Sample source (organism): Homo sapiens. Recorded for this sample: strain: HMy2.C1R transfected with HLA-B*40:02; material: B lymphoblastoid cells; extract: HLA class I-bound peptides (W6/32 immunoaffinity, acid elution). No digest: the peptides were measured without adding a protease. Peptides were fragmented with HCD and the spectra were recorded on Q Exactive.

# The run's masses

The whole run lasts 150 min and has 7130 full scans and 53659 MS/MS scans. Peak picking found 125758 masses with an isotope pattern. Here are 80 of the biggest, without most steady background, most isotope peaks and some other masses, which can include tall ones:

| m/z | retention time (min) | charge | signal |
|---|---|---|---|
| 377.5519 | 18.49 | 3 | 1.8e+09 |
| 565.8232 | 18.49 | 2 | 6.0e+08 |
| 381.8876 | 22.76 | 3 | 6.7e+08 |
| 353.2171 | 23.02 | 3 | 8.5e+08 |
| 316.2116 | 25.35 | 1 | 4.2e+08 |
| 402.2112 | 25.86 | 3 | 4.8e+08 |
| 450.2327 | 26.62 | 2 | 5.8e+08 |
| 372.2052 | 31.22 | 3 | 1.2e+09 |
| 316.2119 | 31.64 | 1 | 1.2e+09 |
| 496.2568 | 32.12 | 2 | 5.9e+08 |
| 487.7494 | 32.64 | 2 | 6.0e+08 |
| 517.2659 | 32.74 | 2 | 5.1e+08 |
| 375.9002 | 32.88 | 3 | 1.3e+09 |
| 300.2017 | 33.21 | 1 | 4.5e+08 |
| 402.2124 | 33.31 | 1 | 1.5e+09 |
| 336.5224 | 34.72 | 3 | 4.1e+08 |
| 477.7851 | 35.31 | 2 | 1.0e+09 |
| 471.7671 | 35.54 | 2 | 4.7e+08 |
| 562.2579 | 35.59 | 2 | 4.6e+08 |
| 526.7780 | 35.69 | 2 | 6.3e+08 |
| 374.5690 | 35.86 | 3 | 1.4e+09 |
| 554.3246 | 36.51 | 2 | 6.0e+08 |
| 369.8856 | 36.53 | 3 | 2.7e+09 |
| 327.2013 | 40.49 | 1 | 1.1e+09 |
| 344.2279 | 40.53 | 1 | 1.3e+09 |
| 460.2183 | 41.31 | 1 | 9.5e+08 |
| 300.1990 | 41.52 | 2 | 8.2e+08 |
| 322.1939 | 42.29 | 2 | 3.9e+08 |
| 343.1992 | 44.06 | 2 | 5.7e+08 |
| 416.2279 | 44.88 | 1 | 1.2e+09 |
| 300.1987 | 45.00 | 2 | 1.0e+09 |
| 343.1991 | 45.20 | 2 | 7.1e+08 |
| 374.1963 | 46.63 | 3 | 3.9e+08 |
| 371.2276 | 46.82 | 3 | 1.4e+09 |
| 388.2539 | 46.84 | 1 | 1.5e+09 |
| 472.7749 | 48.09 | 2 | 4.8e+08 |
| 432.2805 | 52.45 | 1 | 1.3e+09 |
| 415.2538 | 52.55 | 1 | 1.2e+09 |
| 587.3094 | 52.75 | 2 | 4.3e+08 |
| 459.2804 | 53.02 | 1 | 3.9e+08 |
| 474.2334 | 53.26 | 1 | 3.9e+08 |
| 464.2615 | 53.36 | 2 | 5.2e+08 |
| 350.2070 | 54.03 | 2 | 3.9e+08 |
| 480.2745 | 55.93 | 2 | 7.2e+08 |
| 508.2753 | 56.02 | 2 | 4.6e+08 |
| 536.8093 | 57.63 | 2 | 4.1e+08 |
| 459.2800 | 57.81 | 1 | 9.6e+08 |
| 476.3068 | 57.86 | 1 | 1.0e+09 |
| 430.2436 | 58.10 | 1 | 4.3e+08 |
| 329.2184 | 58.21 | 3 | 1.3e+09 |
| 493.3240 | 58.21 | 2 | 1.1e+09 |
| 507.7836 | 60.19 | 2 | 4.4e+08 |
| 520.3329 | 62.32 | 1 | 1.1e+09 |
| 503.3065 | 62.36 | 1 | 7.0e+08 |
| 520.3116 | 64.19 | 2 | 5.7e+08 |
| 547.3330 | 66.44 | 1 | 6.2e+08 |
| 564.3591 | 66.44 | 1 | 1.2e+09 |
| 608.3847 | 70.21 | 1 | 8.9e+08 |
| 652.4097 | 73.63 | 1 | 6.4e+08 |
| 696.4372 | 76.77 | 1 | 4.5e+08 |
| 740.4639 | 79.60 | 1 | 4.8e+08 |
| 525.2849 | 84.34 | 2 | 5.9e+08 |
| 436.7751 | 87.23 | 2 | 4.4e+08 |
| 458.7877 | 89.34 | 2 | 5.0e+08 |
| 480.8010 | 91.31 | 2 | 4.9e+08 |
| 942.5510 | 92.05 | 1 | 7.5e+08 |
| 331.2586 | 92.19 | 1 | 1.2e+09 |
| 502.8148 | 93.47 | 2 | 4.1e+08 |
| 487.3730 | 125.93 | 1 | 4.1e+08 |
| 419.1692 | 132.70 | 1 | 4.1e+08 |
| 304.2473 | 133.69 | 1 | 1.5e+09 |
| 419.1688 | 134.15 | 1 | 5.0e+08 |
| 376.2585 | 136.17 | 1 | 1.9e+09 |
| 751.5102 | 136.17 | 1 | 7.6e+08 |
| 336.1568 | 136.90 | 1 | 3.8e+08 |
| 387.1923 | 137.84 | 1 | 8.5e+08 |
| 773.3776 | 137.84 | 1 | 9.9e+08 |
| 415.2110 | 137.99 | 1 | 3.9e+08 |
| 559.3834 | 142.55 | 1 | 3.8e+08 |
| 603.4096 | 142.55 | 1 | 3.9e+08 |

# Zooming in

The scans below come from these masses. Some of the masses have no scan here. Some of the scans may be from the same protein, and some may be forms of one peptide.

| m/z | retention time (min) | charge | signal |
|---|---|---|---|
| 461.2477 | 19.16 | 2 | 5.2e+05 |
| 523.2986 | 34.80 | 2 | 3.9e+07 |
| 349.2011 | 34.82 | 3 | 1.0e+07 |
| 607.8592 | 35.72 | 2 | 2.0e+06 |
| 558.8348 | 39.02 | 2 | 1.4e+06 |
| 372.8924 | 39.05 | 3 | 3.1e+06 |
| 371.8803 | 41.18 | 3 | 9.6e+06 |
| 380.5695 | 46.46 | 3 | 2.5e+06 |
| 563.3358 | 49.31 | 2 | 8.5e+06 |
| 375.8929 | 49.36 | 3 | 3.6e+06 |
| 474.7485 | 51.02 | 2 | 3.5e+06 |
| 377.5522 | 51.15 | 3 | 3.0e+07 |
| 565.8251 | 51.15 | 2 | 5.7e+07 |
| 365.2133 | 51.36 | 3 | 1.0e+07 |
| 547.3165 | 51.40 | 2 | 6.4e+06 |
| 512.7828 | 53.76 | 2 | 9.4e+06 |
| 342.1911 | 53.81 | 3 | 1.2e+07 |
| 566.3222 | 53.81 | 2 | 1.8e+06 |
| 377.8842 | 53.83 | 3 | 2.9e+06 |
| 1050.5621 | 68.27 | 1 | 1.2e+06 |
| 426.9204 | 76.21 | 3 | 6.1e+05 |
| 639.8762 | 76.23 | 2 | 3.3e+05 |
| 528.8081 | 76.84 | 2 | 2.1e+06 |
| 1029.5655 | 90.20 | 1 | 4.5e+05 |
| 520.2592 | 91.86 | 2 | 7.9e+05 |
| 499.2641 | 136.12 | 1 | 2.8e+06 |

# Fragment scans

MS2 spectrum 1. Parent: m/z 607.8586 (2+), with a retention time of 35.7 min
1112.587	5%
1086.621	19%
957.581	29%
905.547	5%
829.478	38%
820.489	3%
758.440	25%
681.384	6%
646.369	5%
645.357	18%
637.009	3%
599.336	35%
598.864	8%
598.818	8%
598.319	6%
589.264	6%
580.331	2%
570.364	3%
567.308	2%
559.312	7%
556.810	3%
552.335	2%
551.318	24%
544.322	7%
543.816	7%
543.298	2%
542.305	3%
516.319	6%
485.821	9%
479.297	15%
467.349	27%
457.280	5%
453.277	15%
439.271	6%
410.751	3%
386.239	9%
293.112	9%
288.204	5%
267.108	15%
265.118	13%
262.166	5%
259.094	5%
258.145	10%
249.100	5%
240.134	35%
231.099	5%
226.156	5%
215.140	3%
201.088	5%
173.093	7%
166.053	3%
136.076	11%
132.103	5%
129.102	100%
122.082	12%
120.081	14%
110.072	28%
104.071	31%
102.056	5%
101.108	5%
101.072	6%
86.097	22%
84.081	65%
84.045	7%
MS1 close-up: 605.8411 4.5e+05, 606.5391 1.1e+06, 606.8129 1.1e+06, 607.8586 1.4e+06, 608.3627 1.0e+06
Interpreted peaks: [(84.045, "E-H2O immonium"), (84.081, "K-NH3 immonium"), (86.097, "L/I immonium"), (101.108, "a1"), (102.056, "E immonium"), (132.103, "y1"), (240.134, "b2-H2O"), (258.145, "b2"), (288.204, "y2"), (386.239, "b3"), (439.271, "b4-H2O"), (457.280, "b4"), (479.297, "y8^2"), (516.319, "y4"), (542.305, "b9^2"), (543.816, "y9^2"), (544.322, "y9^2 13C"), (570.364, "b5"), (598.864, "parent-H2O^2"), (599.336, "parent-NH3^2"), (645.357, "y5"), (681.384, "b6-H2O"), (758.440, "y6"), (829.478, "y7"), (957.581, "y8"), (1086.621, "y9")]
Rank 1: KEKAIEVERI
Confidence: 99%
Runners-up: n/a

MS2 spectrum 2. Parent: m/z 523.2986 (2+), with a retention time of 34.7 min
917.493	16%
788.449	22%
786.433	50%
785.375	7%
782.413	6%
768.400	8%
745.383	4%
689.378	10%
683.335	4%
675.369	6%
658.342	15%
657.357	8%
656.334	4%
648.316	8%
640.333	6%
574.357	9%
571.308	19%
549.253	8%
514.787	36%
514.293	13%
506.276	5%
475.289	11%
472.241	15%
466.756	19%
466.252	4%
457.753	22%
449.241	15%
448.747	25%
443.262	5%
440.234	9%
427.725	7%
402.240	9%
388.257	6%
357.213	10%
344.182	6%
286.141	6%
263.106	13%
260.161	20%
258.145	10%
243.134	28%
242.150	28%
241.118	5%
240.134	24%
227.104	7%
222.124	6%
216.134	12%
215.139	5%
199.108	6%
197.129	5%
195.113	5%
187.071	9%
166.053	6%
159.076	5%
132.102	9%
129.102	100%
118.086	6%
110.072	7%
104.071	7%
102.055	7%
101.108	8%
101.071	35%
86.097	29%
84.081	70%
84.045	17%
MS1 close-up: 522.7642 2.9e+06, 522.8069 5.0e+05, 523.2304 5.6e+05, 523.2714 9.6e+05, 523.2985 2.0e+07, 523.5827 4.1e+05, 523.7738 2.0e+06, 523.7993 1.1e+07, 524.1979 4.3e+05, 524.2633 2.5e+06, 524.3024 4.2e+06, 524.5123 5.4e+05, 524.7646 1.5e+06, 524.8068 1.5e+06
Interpreted peaks: [(84.045, "E-H2O immonium"), (84.081, "K-NH3 immonium"), (86.097, "L/I immonium"), (101.071, "Q immonium"), (101.108, "a1"), (102.055, "E immonium"), (132.102, "y1"), (216.134, "internal SK"), (240.134, "b2-H2O"), (241.118, "b2-NH3"), (242.150, "y2-H2O"), (243.134, "y2-NH3"), (258.145, "b2"), (260.161, "y2"), (357.213, "b3"), (388.257, "y3"), (443.262, "internal VSKQ"), (448.747, "b8-H2O^2"), (449.241, "b8-NH3^2"), (457.753, "b8^2"), (472.241, "b4"), (475.289, "y4"), (514.293, "parent-H2O^2"), (514.787, "parent-NH3^2"), (571.308, "b5"), (574.357, "y5"), (640.333, "b6-H2O"), (658.342, "b6"), (689.378, "y6"), (786.433, "b7"), (788.449, "y7"), (917.493, "y8")]
Rank 1: KEVDVSKQL
Confidence: 99%
Runners-up: n/a

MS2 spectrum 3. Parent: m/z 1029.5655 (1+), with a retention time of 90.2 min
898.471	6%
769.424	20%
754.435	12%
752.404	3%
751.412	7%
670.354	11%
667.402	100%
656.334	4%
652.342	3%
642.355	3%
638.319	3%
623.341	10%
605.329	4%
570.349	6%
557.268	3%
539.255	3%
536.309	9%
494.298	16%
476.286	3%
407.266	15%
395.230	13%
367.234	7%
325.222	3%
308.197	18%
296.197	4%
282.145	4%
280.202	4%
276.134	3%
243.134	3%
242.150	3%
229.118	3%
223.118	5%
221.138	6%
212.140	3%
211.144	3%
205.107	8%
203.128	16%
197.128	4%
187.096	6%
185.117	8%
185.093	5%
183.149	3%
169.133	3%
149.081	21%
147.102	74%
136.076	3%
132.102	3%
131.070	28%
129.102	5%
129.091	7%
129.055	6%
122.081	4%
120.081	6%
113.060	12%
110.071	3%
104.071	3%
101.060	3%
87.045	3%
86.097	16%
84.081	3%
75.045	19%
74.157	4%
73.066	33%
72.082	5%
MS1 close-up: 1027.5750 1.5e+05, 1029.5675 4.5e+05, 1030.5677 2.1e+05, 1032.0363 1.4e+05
Interpreted peaks: [(72.082, "V immonium"), (86.097, "L/I immonium"), (120.081, "F immonium"), (132.102, "y1"), (243.134, "y2-H2O"), (276.134, "b2"), (282.145, "internal SPP"), (308.197, "internal PPI"), (395.230, "internal SPPI"), (407.266, "internal PPIV"), (536.309, "internal PPIVE"), (539.255, "b5-H2O"), (557.268, "b5"), (570.349, "y5"), (652.342, "b6-H2O"), (667.402, "y6"), (670.354, "b6"), (751.412, "b7-H2O"), (752.404, "b7-NH3"), (754.435, "y7"), (769.424, "b7"), (898.471, "b8")]
Rank 1: FQSPPIVEL
Confidence: 98%
Runners-up: n/a

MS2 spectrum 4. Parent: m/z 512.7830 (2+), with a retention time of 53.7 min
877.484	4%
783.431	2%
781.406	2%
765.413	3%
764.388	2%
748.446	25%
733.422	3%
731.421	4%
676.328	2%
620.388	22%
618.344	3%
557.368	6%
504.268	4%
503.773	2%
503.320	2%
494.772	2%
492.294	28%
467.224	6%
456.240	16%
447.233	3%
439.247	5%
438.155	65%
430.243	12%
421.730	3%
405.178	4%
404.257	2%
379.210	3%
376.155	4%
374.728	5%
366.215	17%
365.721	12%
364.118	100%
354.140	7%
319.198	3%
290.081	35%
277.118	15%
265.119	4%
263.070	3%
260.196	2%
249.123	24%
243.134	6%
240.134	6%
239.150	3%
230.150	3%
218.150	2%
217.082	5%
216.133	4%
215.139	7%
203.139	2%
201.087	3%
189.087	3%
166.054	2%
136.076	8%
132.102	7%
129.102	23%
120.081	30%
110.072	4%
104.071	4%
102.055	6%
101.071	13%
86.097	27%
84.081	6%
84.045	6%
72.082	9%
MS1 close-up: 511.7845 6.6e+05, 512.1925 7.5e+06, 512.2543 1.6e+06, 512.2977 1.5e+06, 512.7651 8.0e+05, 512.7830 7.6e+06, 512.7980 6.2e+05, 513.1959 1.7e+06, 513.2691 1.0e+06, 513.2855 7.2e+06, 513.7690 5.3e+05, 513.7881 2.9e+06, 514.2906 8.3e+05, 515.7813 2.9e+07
Interpreted peaks: [(84.045, "E-H2O immonium"), (84.081, "K-NH3 immonium"), (86.097, "L/I immonium"), (101.071, "Q immonium"), (102.055, "E immonium"), (120.081, "F immonium"), (132.102, "y1"), (249.123, "a2"), (277.118, "b2"), (366.215, "y6-NH3^2"), (374.728, "y6^2"), (405.178, "b3"), (430.243, "y7-H2O^2"), (439.247, "y7^2"), (447.233, "b7^2"), (492.294, "y4"), (503.773, "parent-H2O^2"), (504.268, "parent-NH3^2"), (620.388, "y5"), (731.421, "y6-NH3"), (748.446, "y6"), (877.484, "y7")]
Rank 1: FEQKGFRL
Confidence: 99%
Runners-up: n/a

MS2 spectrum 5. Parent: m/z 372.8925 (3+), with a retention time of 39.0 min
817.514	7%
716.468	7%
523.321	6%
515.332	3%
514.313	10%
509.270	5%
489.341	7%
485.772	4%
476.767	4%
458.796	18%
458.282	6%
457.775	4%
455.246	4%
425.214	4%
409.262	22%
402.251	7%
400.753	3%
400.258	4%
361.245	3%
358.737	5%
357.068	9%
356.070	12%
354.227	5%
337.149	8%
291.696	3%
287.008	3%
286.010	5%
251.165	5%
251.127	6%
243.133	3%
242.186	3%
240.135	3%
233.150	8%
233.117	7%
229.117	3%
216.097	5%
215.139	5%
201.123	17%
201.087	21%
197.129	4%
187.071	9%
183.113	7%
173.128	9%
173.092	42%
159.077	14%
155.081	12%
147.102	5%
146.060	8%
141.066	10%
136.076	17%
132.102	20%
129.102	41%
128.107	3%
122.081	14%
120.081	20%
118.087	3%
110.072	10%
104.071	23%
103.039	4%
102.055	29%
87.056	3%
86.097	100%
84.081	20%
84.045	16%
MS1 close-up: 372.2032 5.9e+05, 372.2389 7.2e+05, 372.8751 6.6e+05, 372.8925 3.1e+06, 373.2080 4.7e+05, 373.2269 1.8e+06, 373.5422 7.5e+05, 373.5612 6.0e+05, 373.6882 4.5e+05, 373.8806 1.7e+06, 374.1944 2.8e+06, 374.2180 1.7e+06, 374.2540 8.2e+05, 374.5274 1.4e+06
Interpreted peaks: [(84.045, "E-H2O immonium"), (84.081, "K-NH3 immonium"), (86.097, "L/I immonium"), (87.056, "N immonium"), (102.055, "E immonium"), (132.102, "y1"), (173.092, "a2"), (173.128, "internal VT-CO"), (183.113, "internal VT-H2O"), (201.087, "b2"), (201.123, "internal VT"), (215.139, "y2-H2O"), (216.097, "internal TN"), (229.117, "internal EV"), (233.150, "y2"), (242.186, "internal IK"), (358.737, "y6^2"), (361.245, "y3"), (400.258, "y7-H2O^2"), (400.753, "y7-NH3^2"), (409.262, "y7^2"), (458.796, "y8^2"), (489.341, "y4"), (514.313, "y9-H2O^2"), (523.321, "y9^2"), (716.468, "y6"), (817.514, "y7")]
Rank 1: AEVTNIKKTL
Confidence: 99%
Runners-up: n/a

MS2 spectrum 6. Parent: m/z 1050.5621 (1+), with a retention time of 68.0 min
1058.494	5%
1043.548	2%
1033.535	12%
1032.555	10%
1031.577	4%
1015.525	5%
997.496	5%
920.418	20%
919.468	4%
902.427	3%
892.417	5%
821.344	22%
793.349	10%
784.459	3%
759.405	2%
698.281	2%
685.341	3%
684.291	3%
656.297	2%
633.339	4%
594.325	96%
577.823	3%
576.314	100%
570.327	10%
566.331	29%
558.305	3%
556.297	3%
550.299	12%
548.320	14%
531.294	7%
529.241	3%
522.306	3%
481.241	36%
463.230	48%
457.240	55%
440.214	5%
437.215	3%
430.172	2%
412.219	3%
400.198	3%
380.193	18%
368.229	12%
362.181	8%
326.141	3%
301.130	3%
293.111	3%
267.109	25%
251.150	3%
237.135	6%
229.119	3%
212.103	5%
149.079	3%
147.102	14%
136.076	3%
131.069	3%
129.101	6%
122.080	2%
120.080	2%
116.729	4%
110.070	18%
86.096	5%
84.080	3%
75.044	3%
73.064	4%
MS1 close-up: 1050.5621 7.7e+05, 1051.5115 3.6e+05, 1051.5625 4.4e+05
Interpreted peaks: [(86.096, "L/I immonium"), (110.070, "H immonium"), (212.103, "internal PN"), (267.109, "b2"), (380.193, "b3"), (440.214, "y4-NH3"), (457.240, "y4"), (463.230, "b4-H2O"), (481.241, "b4"), (566.331, "a5"), (570.327, "y5"), (576.314, "b5-H2O"), (594.325, "b5"), (784.459, "y7"), (919.468, "b8"), (1032.555, "parent-H2O"), (1033.535, "parent-NH3")]
Rank 1: HELTIPNNL
Confidence: 99%
Runners-up: n/a

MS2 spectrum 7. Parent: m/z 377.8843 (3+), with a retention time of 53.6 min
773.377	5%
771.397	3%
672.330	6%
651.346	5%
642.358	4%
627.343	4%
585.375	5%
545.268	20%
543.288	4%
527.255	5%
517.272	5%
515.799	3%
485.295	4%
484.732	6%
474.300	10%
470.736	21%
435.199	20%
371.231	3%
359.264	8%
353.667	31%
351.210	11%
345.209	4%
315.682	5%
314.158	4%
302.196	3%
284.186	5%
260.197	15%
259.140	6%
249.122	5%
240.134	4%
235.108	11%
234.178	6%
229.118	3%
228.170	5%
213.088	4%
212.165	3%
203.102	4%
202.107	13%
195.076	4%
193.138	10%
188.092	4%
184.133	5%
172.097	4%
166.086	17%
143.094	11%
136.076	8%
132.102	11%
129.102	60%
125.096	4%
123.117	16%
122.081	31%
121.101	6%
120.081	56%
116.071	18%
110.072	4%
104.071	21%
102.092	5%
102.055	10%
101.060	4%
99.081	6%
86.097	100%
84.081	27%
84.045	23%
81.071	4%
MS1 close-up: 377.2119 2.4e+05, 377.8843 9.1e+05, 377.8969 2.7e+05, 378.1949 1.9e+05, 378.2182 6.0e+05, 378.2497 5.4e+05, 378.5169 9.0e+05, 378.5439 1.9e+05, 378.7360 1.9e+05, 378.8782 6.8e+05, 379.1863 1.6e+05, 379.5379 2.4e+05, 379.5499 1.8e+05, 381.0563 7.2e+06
Interpreted peaks: [(84.045, "E-H2O immonium"), (84.081, "K-NH3 immonium"), (86.097, "L/I immonium"), (102.055, "E immonium"), (132.102, "y1"), (203.102, "a2"), (213.088, "b2-H2O"), (260.197, "y2"), (359.264, "y3"), (474.300, "y4"), (515.799, "y9^2"), (517.272, "a5"), (527.255, "b5-H2O"), (545.268, "b5"), (773.377, "b7")]
Rank 1: TERSALDVKL
Confidence: 99%
Runners-up: n/a

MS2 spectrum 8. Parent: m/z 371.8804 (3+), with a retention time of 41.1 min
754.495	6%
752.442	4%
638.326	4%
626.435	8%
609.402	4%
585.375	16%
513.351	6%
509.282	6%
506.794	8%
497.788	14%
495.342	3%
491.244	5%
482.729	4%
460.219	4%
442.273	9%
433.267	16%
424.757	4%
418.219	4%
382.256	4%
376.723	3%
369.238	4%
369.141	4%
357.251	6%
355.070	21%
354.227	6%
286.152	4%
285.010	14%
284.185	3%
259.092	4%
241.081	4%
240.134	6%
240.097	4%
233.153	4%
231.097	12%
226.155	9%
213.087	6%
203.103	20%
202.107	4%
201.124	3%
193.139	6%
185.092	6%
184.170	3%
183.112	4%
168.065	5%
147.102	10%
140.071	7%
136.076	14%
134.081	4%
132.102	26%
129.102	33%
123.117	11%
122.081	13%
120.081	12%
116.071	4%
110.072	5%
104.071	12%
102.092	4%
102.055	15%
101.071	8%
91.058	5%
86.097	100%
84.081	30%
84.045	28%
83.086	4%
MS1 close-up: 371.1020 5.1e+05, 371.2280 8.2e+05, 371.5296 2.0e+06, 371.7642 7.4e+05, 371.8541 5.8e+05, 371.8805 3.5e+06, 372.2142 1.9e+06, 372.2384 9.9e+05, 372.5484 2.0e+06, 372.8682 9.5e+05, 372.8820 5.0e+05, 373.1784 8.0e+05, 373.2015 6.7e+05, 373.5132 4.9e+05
Interpreted peaks: [(84.045, "E-H2O immonium"), (84.081, "K-NH3 immonium"), (86.097, "L/I immonium"), (101.071, "Q immonium"), (102.055, "E immonium"), (132.102, "y1"), (203.103, "a2"), (213.087, "b2-H2O"), (231.097, "b2"), (357.251, "y3"), (369.238, "y6-NH3^2"), (382.256, "internal RPK"), (433.267, "y7-H2O^2"), (442.273, "y7^2"), (495.342, "y4-H2O"), (497.788, "y8-H2O^2"), (506.794, "y8^2"), (513.351, "y4"), (626.435, "y5"), (754.495, "y6")]
Rank 1: TEEQLRPKL
Confidence: 99%
Runners-up: n/a

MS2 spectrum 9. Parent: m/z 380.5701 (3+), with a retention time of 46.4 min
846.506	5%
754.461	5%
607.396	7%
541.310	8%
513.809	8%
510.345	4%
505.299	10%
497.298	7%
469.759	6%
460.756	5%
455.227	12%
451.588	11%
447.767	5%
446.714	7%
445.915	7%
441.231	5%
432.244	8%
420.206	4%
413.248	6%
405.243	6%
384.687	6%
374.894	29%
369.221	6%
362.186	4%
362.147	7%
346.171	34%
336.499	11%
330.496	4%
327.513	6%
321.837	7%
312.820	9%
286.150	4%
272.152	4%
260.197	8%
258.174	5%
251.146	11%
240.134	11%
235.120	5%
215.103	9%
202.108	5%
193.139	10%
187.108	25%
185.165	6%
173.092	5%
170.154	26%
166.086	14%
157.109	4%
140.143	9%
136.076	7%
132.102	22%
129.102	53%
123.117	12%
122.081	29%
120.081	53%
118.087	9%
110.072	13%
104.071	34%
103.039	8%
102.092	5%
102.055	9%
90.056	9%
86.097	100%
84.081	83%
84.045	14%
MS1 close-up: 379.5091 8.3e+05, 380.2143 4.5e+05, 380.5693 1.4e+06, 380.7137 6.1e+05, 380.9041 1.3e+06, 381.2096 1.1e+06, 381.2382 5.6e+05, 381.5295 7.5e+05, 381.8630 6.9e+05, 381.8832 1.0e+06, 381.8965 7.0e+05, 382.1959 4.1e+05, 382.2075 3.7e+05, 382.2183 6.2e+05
Interpreted peaks: [(84.045, "E-H2O immonium"), (84.081, "K-NH3 immonium"), (86.097, "L/I immonium"), (102.055, "E immonium"), (110.072, "H immonium"), (120.081, "F immonium"), (132.102, "y1"), (240.134, "b2-H2O"), (260.197, "y2"), (369.221, "b3-NH3"), (374.894, "parent-NH3^3"), (432.244, "b7-NH3^2"), (497.298, "y8-H2O^2"), (510.345, "y4"), (607.396, "y5"), (754.461, "y6")]
Rank 1: KEKFPHIKL
Confidence: 99%
Runners-up: n/a

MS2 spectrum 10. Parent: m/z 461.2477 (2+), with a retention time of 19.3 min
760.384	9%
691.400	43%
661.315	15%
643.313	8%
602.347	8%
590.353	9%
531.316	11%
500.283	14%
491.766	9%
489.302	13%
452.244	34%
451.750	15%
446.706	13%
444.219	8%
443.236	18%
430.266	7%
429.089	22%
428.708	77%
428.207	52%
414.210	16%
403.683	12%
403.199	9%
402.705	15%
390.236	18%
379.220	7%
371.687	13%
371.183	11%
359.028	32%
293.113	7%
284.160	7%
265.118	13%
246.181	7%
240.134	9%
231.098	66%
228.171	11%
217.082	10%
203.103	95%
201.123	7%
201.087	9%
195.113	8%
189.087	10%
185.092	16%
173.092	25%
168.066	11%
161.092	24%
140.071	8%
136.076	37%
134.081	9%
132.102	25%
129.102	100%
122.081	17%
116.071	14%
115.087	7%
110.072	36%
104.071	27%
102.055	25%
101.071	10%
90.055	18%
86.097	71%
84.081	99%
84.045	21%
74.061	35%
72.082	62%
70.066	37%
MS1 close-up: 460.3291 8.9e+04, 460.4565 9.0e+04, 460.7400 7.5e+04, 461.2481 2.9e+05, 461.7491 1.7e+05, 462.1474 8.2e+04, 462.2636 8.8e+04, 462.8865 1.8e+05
Interpreted peaks: [(72.082, "V immonium"), (74.061, "a1"), (84.045, "E-H2O immonium"), (84.081, "K-NH3 immonium"), (90.055, "y1"), (102.055, "E immonium"), (161.092, "y2"), (203.103, "a2"), (231.098, "b2"), (390.236, "y4"), (430.266, "internal TTVK"), (452.244, "parent-H2O^2"), (489.302, "y5"), (590.353, "y6"), (691.400, "y7")]
Rank 1: TETTVKTAA
Confidence: 99%
Runners-up: n/a

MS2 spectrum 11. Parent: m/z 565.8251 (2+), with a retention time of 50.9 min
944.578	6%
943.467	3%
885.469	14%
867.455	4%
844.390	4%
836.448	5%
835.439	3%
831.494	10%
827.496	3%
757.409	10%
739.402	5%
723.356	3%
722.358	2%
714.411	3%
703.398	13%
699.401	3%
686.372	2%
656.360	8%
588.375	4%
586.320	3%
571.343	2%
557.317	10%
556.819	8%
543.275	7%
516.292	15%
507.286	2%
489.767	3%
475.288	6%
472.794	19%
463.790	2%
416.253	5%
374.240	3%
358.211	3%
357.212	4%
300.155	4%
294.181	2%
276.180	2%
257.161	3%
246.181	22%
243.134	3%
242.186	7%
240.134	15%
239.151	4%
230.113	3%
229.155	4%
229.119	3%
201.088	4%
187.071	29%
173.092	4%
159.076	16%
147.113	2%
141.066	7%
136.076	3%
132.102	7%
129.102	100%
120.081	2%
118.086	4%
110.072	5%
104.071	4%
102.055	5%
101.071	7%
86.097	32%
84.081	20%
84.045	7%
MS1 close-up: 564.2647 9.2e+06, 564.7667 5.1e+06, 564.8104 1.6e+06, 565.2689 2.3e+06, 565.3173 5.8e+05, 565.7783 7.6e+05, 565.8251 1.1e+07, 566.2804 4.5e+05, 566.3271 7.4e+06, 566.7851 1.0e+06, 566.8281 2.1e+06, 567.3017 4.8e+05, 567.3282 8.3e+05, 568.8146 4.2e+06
Interpreted peaks: [(84.045, "E-H2O immonium"), (84.081, "K-NH3 immonium"), (86.097, "L/I immonium"), (101.071, "Q immonium"), (102.055, "E immonium"), (118.086, "y1"), (159.076, "a2"), (187.071, "b2"), (229.119, "internal DL"), (229.155, "y2-NH3"), (230.113, "internal TQ"), (242.186, "internal LK"), (243.134, "internal EL"), (246.181, "y2"), (257.161, "internal QK"), (300.155, "b3"), (357.212, "y3-NH3"), (358.211, "internal TQK"), (374.240, "y3"), (416.253, "y7^2"), (463.790, "y8-H2O^2"), (472.794, "y8^2"), (475.288, "y4"), (507.286, "b9^2"), (543.275, "b5"), (556.819, "parent-H2O^2"), (557.317, "parent-NH3^2"), (571.343, "y5-NH3"), (588.375, "y5"), (656.360, "b6"), (686.372, "y6-NH3"), (703.398, "y6"), (739.402, "b7-H2O"), (757.409, "b7"), (831.494, "y7"), (867.455, "b8-H2O"), (885.469, "b8"), (944.578, "y8")]
Rank 1: GELKDLTQKV
Confidence: 99%
Runners-up: n/a

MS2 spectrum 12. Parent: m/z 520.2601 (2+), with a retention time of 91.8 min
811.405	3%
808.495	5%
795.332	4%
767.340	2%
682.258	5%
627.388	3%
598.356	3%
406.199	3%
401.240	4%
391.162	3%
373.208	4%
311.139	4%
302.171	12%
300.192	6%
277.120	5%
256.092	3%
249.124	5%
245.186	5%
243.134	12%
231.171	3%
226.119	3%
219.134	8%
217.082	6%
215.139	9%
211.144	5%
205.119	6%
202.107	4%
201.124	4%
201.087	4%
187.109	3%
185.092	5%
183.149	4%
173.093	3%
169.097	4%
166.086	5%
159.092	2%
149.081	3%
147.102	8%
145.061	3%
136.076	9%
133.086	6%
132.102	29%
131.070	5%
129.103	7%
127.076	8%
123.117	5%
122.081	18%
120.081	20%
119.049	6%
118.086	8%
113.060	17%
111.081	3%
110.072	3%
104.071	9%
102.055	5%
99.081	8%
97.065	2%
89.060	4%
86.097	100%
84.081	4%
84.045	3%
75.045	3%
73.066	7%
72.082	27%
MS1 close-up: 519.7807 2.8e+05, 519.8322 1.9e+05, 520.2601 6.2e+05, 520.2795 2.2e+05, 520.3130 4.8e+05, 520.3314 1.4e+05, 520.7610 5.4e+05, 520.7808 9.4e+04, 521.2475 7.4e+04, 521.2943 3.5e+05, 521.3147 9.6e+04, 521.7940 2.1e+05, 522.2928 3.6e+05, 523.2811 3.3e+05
Interpreted peaks: [(84.045, "E-H2O immonium"), (86.097, "L/I immonium"), (102.055, "E immonium"), (120.081, "F immonium"), (132.102, "y1"), (136.076, "Y immonium"), (201.124, "y2-H2O"), (219.134, "y2"), (249.124, "a2"), (277.120, "b2"), (391.162, "b3")]
Rank 1: FENPLYGSL
Confidence: 85%
Runners-up: n/a

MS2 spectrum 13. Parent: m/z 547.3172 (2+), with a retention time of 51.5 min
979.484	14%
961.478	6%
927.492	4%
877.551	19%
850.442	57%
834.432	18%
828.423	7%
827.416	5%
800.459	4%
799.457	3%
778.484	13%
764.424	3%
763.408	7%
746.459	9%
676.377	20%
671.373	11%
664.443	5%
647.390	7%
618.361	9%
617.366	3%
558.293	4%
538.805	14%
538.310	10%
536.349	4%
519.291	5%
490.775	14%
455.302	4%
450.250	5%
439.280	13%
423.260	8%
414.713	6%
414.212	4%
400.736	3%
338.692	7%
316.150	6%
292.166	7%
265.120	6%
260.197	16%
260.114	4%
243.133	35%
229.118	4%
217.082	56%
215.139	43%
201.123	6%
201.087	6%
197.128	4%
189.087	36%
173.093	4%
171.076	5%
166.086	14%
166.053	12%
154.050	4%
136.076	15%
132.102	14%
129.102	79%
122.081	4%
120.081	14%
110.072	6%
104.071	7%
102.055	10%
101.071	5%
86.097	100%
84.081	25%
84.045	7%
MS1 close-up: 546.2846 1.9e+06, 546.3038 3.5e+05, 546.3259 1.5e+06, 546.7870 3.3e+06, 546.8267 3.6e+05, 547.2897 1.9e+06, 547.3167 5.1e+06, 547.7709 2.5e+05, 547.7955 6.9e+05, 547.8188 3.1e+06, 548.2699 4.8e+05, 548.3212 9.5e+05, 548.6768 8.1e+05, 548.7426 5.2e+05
Interpreted peaks: [(84.045, "E-H2O immonium"), (84.081, "K-NH3 immonium"), (86.097, "L/I immonium"), (102.055, "E immonium"), (132.102, "y1"), (136.076, "Y immonium"), (189.087, "a2"), (201.123, "internal EV-CO"), (217.082, "b2"), (229.118, "internal EV"), (260.197, "y2"), (292.166, "internal YK"), (316.150, "b3"), (423.260, "y3"), (439.280, "y7^2"), (455.302, "internal VNKL"), (519.291, "internal NKLY"), (536.349, "y4"), (538.310, "parent-H2O^2"), (538.805, "parent-NH3^2"), (558.293, "b5"), (664.443, "y5"), (671.373, "b6"), (778.484, "y6"), (834.432, "b7"), (877.551, "y7")]
Rank 1: SEVNKLYKL
Confidence: 99%
Runners-up: n/a
Likely also present: IESSPQYRL [z=2] - b2 243.133, y5 676.377, y6 763.408, y7 850.442, b8 961.478, y8 979.484

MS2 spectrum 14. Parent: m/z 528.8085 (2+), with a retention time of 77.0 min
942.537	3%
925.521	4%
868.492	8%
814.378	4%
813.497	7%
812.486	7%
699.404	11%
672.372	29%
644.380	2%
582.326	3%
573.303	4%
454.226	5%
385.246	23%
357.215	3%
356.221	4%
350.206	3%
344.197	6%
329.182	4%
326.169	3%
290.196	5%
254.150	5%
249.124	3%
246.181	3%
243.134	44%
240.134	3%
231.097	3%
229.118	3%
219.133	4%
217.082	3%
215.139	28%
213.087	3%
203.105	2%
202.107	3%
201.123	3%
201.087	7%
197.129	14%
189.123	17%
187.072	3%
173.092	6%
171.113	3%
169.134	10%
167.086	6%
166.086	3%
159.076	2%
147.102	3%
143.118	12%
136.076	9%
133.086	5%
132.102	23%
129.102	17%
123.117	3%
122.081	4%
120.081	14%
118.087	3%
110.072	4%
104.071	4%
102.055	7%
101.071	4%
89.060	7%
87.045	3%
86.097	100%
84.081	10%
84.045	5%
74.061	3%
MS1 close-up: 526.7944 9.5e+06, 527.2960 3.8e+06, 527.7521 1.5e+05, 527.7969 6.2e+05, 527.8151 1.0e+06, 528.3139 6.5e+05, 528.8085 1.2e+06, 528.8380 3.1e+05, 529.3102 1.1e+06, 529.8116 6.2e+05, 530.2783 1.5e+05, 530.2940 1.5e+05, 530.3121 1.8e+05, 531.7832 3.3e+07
Interpreted peaks: [(84.045, "E-H2O immonium"), (84.081, "K-NH3 immonium"), (86.097, "L/I immonium"), (102.055, "E immonium"), (120.081, "F immonium"), (132.102, "y1"), (169.134, "internal VP-CO"), (171.113, "y2-H2O"), (173.092, "internal EA-CO"), (189.123, "y2"), (197.129, "internal VP"), (201.087, "internal EA"), (240.134, "b2-H2O"), (254.150, "internal PVG"), (329.182, "b3"), (344.197, "internal PFV"), (385.246, "y4"), (573.303, "b5"), (644.380, "a6"), (672.372, "b6"), (868.492, "b8"), (925.521, "b9")]
Rank 1: KEAPFVPVGI
Confidence: 99%
Runners-up: n/a

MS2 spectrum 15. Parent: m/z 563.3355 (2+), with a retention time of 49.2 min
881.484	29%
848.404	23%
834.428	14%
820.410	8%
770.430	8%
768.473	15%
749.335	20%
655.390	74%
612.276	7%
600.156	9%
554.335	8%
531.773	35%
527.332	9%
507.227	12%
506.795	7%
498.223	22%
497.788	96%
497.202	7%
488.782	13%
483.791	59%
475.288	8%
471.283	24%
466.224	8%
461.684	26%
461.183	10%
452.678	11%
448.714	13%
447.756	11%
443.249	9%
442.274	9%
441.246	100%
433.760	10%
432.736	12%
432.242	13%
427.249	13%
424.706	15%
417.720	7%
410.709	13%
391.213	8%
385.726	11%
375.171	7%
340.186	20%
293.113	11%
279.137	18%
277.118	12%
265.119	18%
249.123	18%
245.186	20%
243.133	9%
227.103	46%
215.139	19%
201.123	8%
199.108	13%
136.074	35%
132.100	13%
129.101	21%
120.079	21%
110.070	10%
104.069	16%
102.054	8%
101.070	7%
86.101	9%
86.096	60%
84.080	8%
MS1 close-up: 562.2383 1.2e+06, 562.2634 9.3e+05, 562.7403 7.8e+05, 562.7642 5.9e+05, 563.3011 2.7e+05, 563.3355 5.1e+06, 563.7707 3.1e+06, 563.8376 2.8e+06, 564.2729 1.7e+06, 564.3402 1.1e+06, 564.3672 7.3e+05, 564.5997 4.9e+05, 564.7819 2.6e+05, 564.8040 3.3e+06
Interpreted peaks: [(84.080, "K-NH3 immonium"), (86.096, "L/I immonium"), (101.070, "Q immonium"), (102.054, "E immonium"), (132.100, "y1"), (245.186, "y2"), (340.186, "internal PEI"), (432.242, "b7-H2O^2"), (432.736, "b7-NH3^2"), (441.246, "b7^2"), (471.283, "y4"), (488.782, "b8-H2O^2"), (497.788, "b8^2"), (527.332, "b4"), (554.335, "parent-H2O^2"), (655.390, "b5"), (881.484, "b7")]
Rank 1: REKIQPEIL
Confidence: 90%
Runners-up: n/a
Likely also present: YEYRHVM(+15.99)L [z=2] - y2 279.137, b2 293.113, b4 612.276, b5 749.335, y6 834.428, b6 848.404

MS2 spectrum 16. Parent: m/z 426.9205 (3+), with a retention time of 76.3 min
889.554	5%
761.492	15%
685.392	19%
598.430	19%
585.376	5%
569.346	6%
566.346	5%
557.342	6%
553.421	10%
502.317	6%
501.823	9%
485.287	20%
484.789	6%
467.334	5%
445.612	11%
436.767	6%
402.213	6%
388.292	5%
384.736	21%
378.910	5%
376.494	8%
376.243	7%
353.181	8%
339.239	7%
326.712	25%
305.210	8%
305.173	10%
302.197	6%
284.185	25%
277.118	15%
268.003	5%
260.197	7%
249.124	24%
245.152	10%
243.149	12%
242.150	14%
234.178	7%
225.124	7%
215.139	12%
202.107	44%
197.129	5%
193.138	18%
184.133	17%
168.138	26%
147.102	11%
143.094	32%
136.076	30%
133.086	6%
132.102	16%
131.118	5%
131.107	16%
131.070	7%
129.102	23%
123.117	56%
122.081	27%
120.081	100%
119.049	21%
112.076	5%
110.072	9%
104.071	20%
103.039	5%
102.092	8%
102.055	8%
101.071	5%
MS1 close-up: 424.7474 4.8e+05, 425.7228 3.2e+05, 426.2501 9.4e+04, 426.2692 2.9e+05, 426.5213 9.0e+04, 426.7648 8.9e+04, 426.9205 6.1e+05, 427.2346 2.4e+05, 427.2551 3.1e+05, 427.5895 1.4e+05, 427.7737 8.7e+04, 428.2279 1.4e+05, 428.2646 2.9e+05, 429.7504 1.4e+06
Interpreted peaks: [(101.071, "Q immonium"), (102.055, "E immonium"), (120.081, "F immonium"), (132.102, "y1"), (136.076, "Y immonium"), (249.124, "a2"), (260.197, "y2"), (277.118, "b2"), (339.239, "internal PLK"), (388.292, "y3"), (436.767, "y7-NH3^2"), (467.334, "internal PLKK"), (501.823, "y8^2"), (557.342, "y9-H2O^2"), (566.346, "y9^2"), (598.430, "y5"), (761.492, "y6"), (889.554, "y7")]
Rank 1: FEIQYPLKKL
Confidence: 99%
Runners-up: n/a

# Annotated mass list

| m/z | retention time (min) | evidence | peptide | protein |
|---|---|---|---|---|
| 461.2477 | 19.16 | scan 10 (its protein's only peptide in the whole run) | TETTVKTAA | TAPBPL (rests on one peptide) |
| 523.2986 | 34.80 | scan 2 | KEVDVSKQL | KNSTRN |
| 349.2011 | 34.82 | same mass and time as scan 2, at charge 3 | KEVDVSKQL | KNSTRN |
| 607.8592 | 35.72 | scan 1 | KEKAIEVERI | GBP2 |
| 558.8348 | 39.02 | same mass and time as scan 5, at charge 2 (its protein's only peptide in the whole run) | AEVTNIKKTL | COPS7B (rests on one peptide) |
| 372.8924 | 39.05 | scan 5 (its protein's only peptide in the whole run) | AEVTNIKKTL | COPS7B (rests on one peptide) |
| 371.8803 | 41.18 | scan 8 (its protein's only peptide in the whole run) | TEEQLRPKL | TRIM32 (rests on one peptide) |
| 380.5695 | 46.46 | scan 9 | KEKFPHIKL | CABLES1 |
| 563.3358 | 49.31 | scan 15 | REKIQPEIL | ELMO2 |
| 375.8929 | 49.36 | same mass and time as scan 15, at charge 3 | REKIQPEIL | ELMO2 |
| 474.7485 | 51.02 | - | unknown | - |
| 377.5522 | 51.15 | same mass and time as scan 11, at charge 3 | GELKDLTQKV | KNSTRN |
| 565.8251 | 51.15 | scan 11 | GELKDLTQKV | KNSTRN |
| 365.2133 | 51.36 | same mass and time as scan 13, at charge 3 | SEVNKLYKL | POLA1 |
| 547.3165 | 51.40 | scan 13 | SEVNKLYKL | POLA1 |
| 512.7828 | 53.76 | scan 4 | FEQKGFRL | NME2P1 (or a close relative) |
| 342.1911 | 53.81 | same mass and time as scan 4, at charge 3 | FEQKGFRL | NME2P1 (or a close relative) |
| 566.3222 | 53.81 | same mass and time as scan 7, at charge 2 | TERSALDVKL | RACGAP1 |
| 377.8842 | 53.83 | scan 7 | TERSALDVKL | RACGAP1 |
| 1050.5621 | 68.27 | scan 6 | HELTIPNNL | PCBP1 |
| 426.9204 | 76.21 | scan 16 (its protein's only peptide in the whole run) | FEIQYPLKKL | LNPEP (rests on one peptide) |
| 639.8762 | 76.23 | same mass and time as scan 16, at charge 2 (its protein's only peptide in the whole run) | FEIQYPLKKL | LNPEP (rests on one peptide) |
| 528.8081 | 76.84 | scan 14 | KEAPFVPVGI | HIGD1A |
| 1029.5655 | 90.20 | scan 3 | FQSPPIVEL | ELMO2 |
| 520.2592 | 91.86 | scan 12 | FENPLYGSL | INPP5D |
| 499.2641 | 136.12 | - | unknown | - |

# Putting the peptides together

- Scans 2 and 11: 2 peptides of Small kinetochore-associated protein (KNSTRN, Q9Y448). These scans cover residues 118-126 and 198-207 of its 316 residues.
- Scans 3 and 15: 2 peptides of Engulfment and cell motility protein 2 (ELMO2, Q96JJ3). These scans cover residues 521-538 of its 720 residues.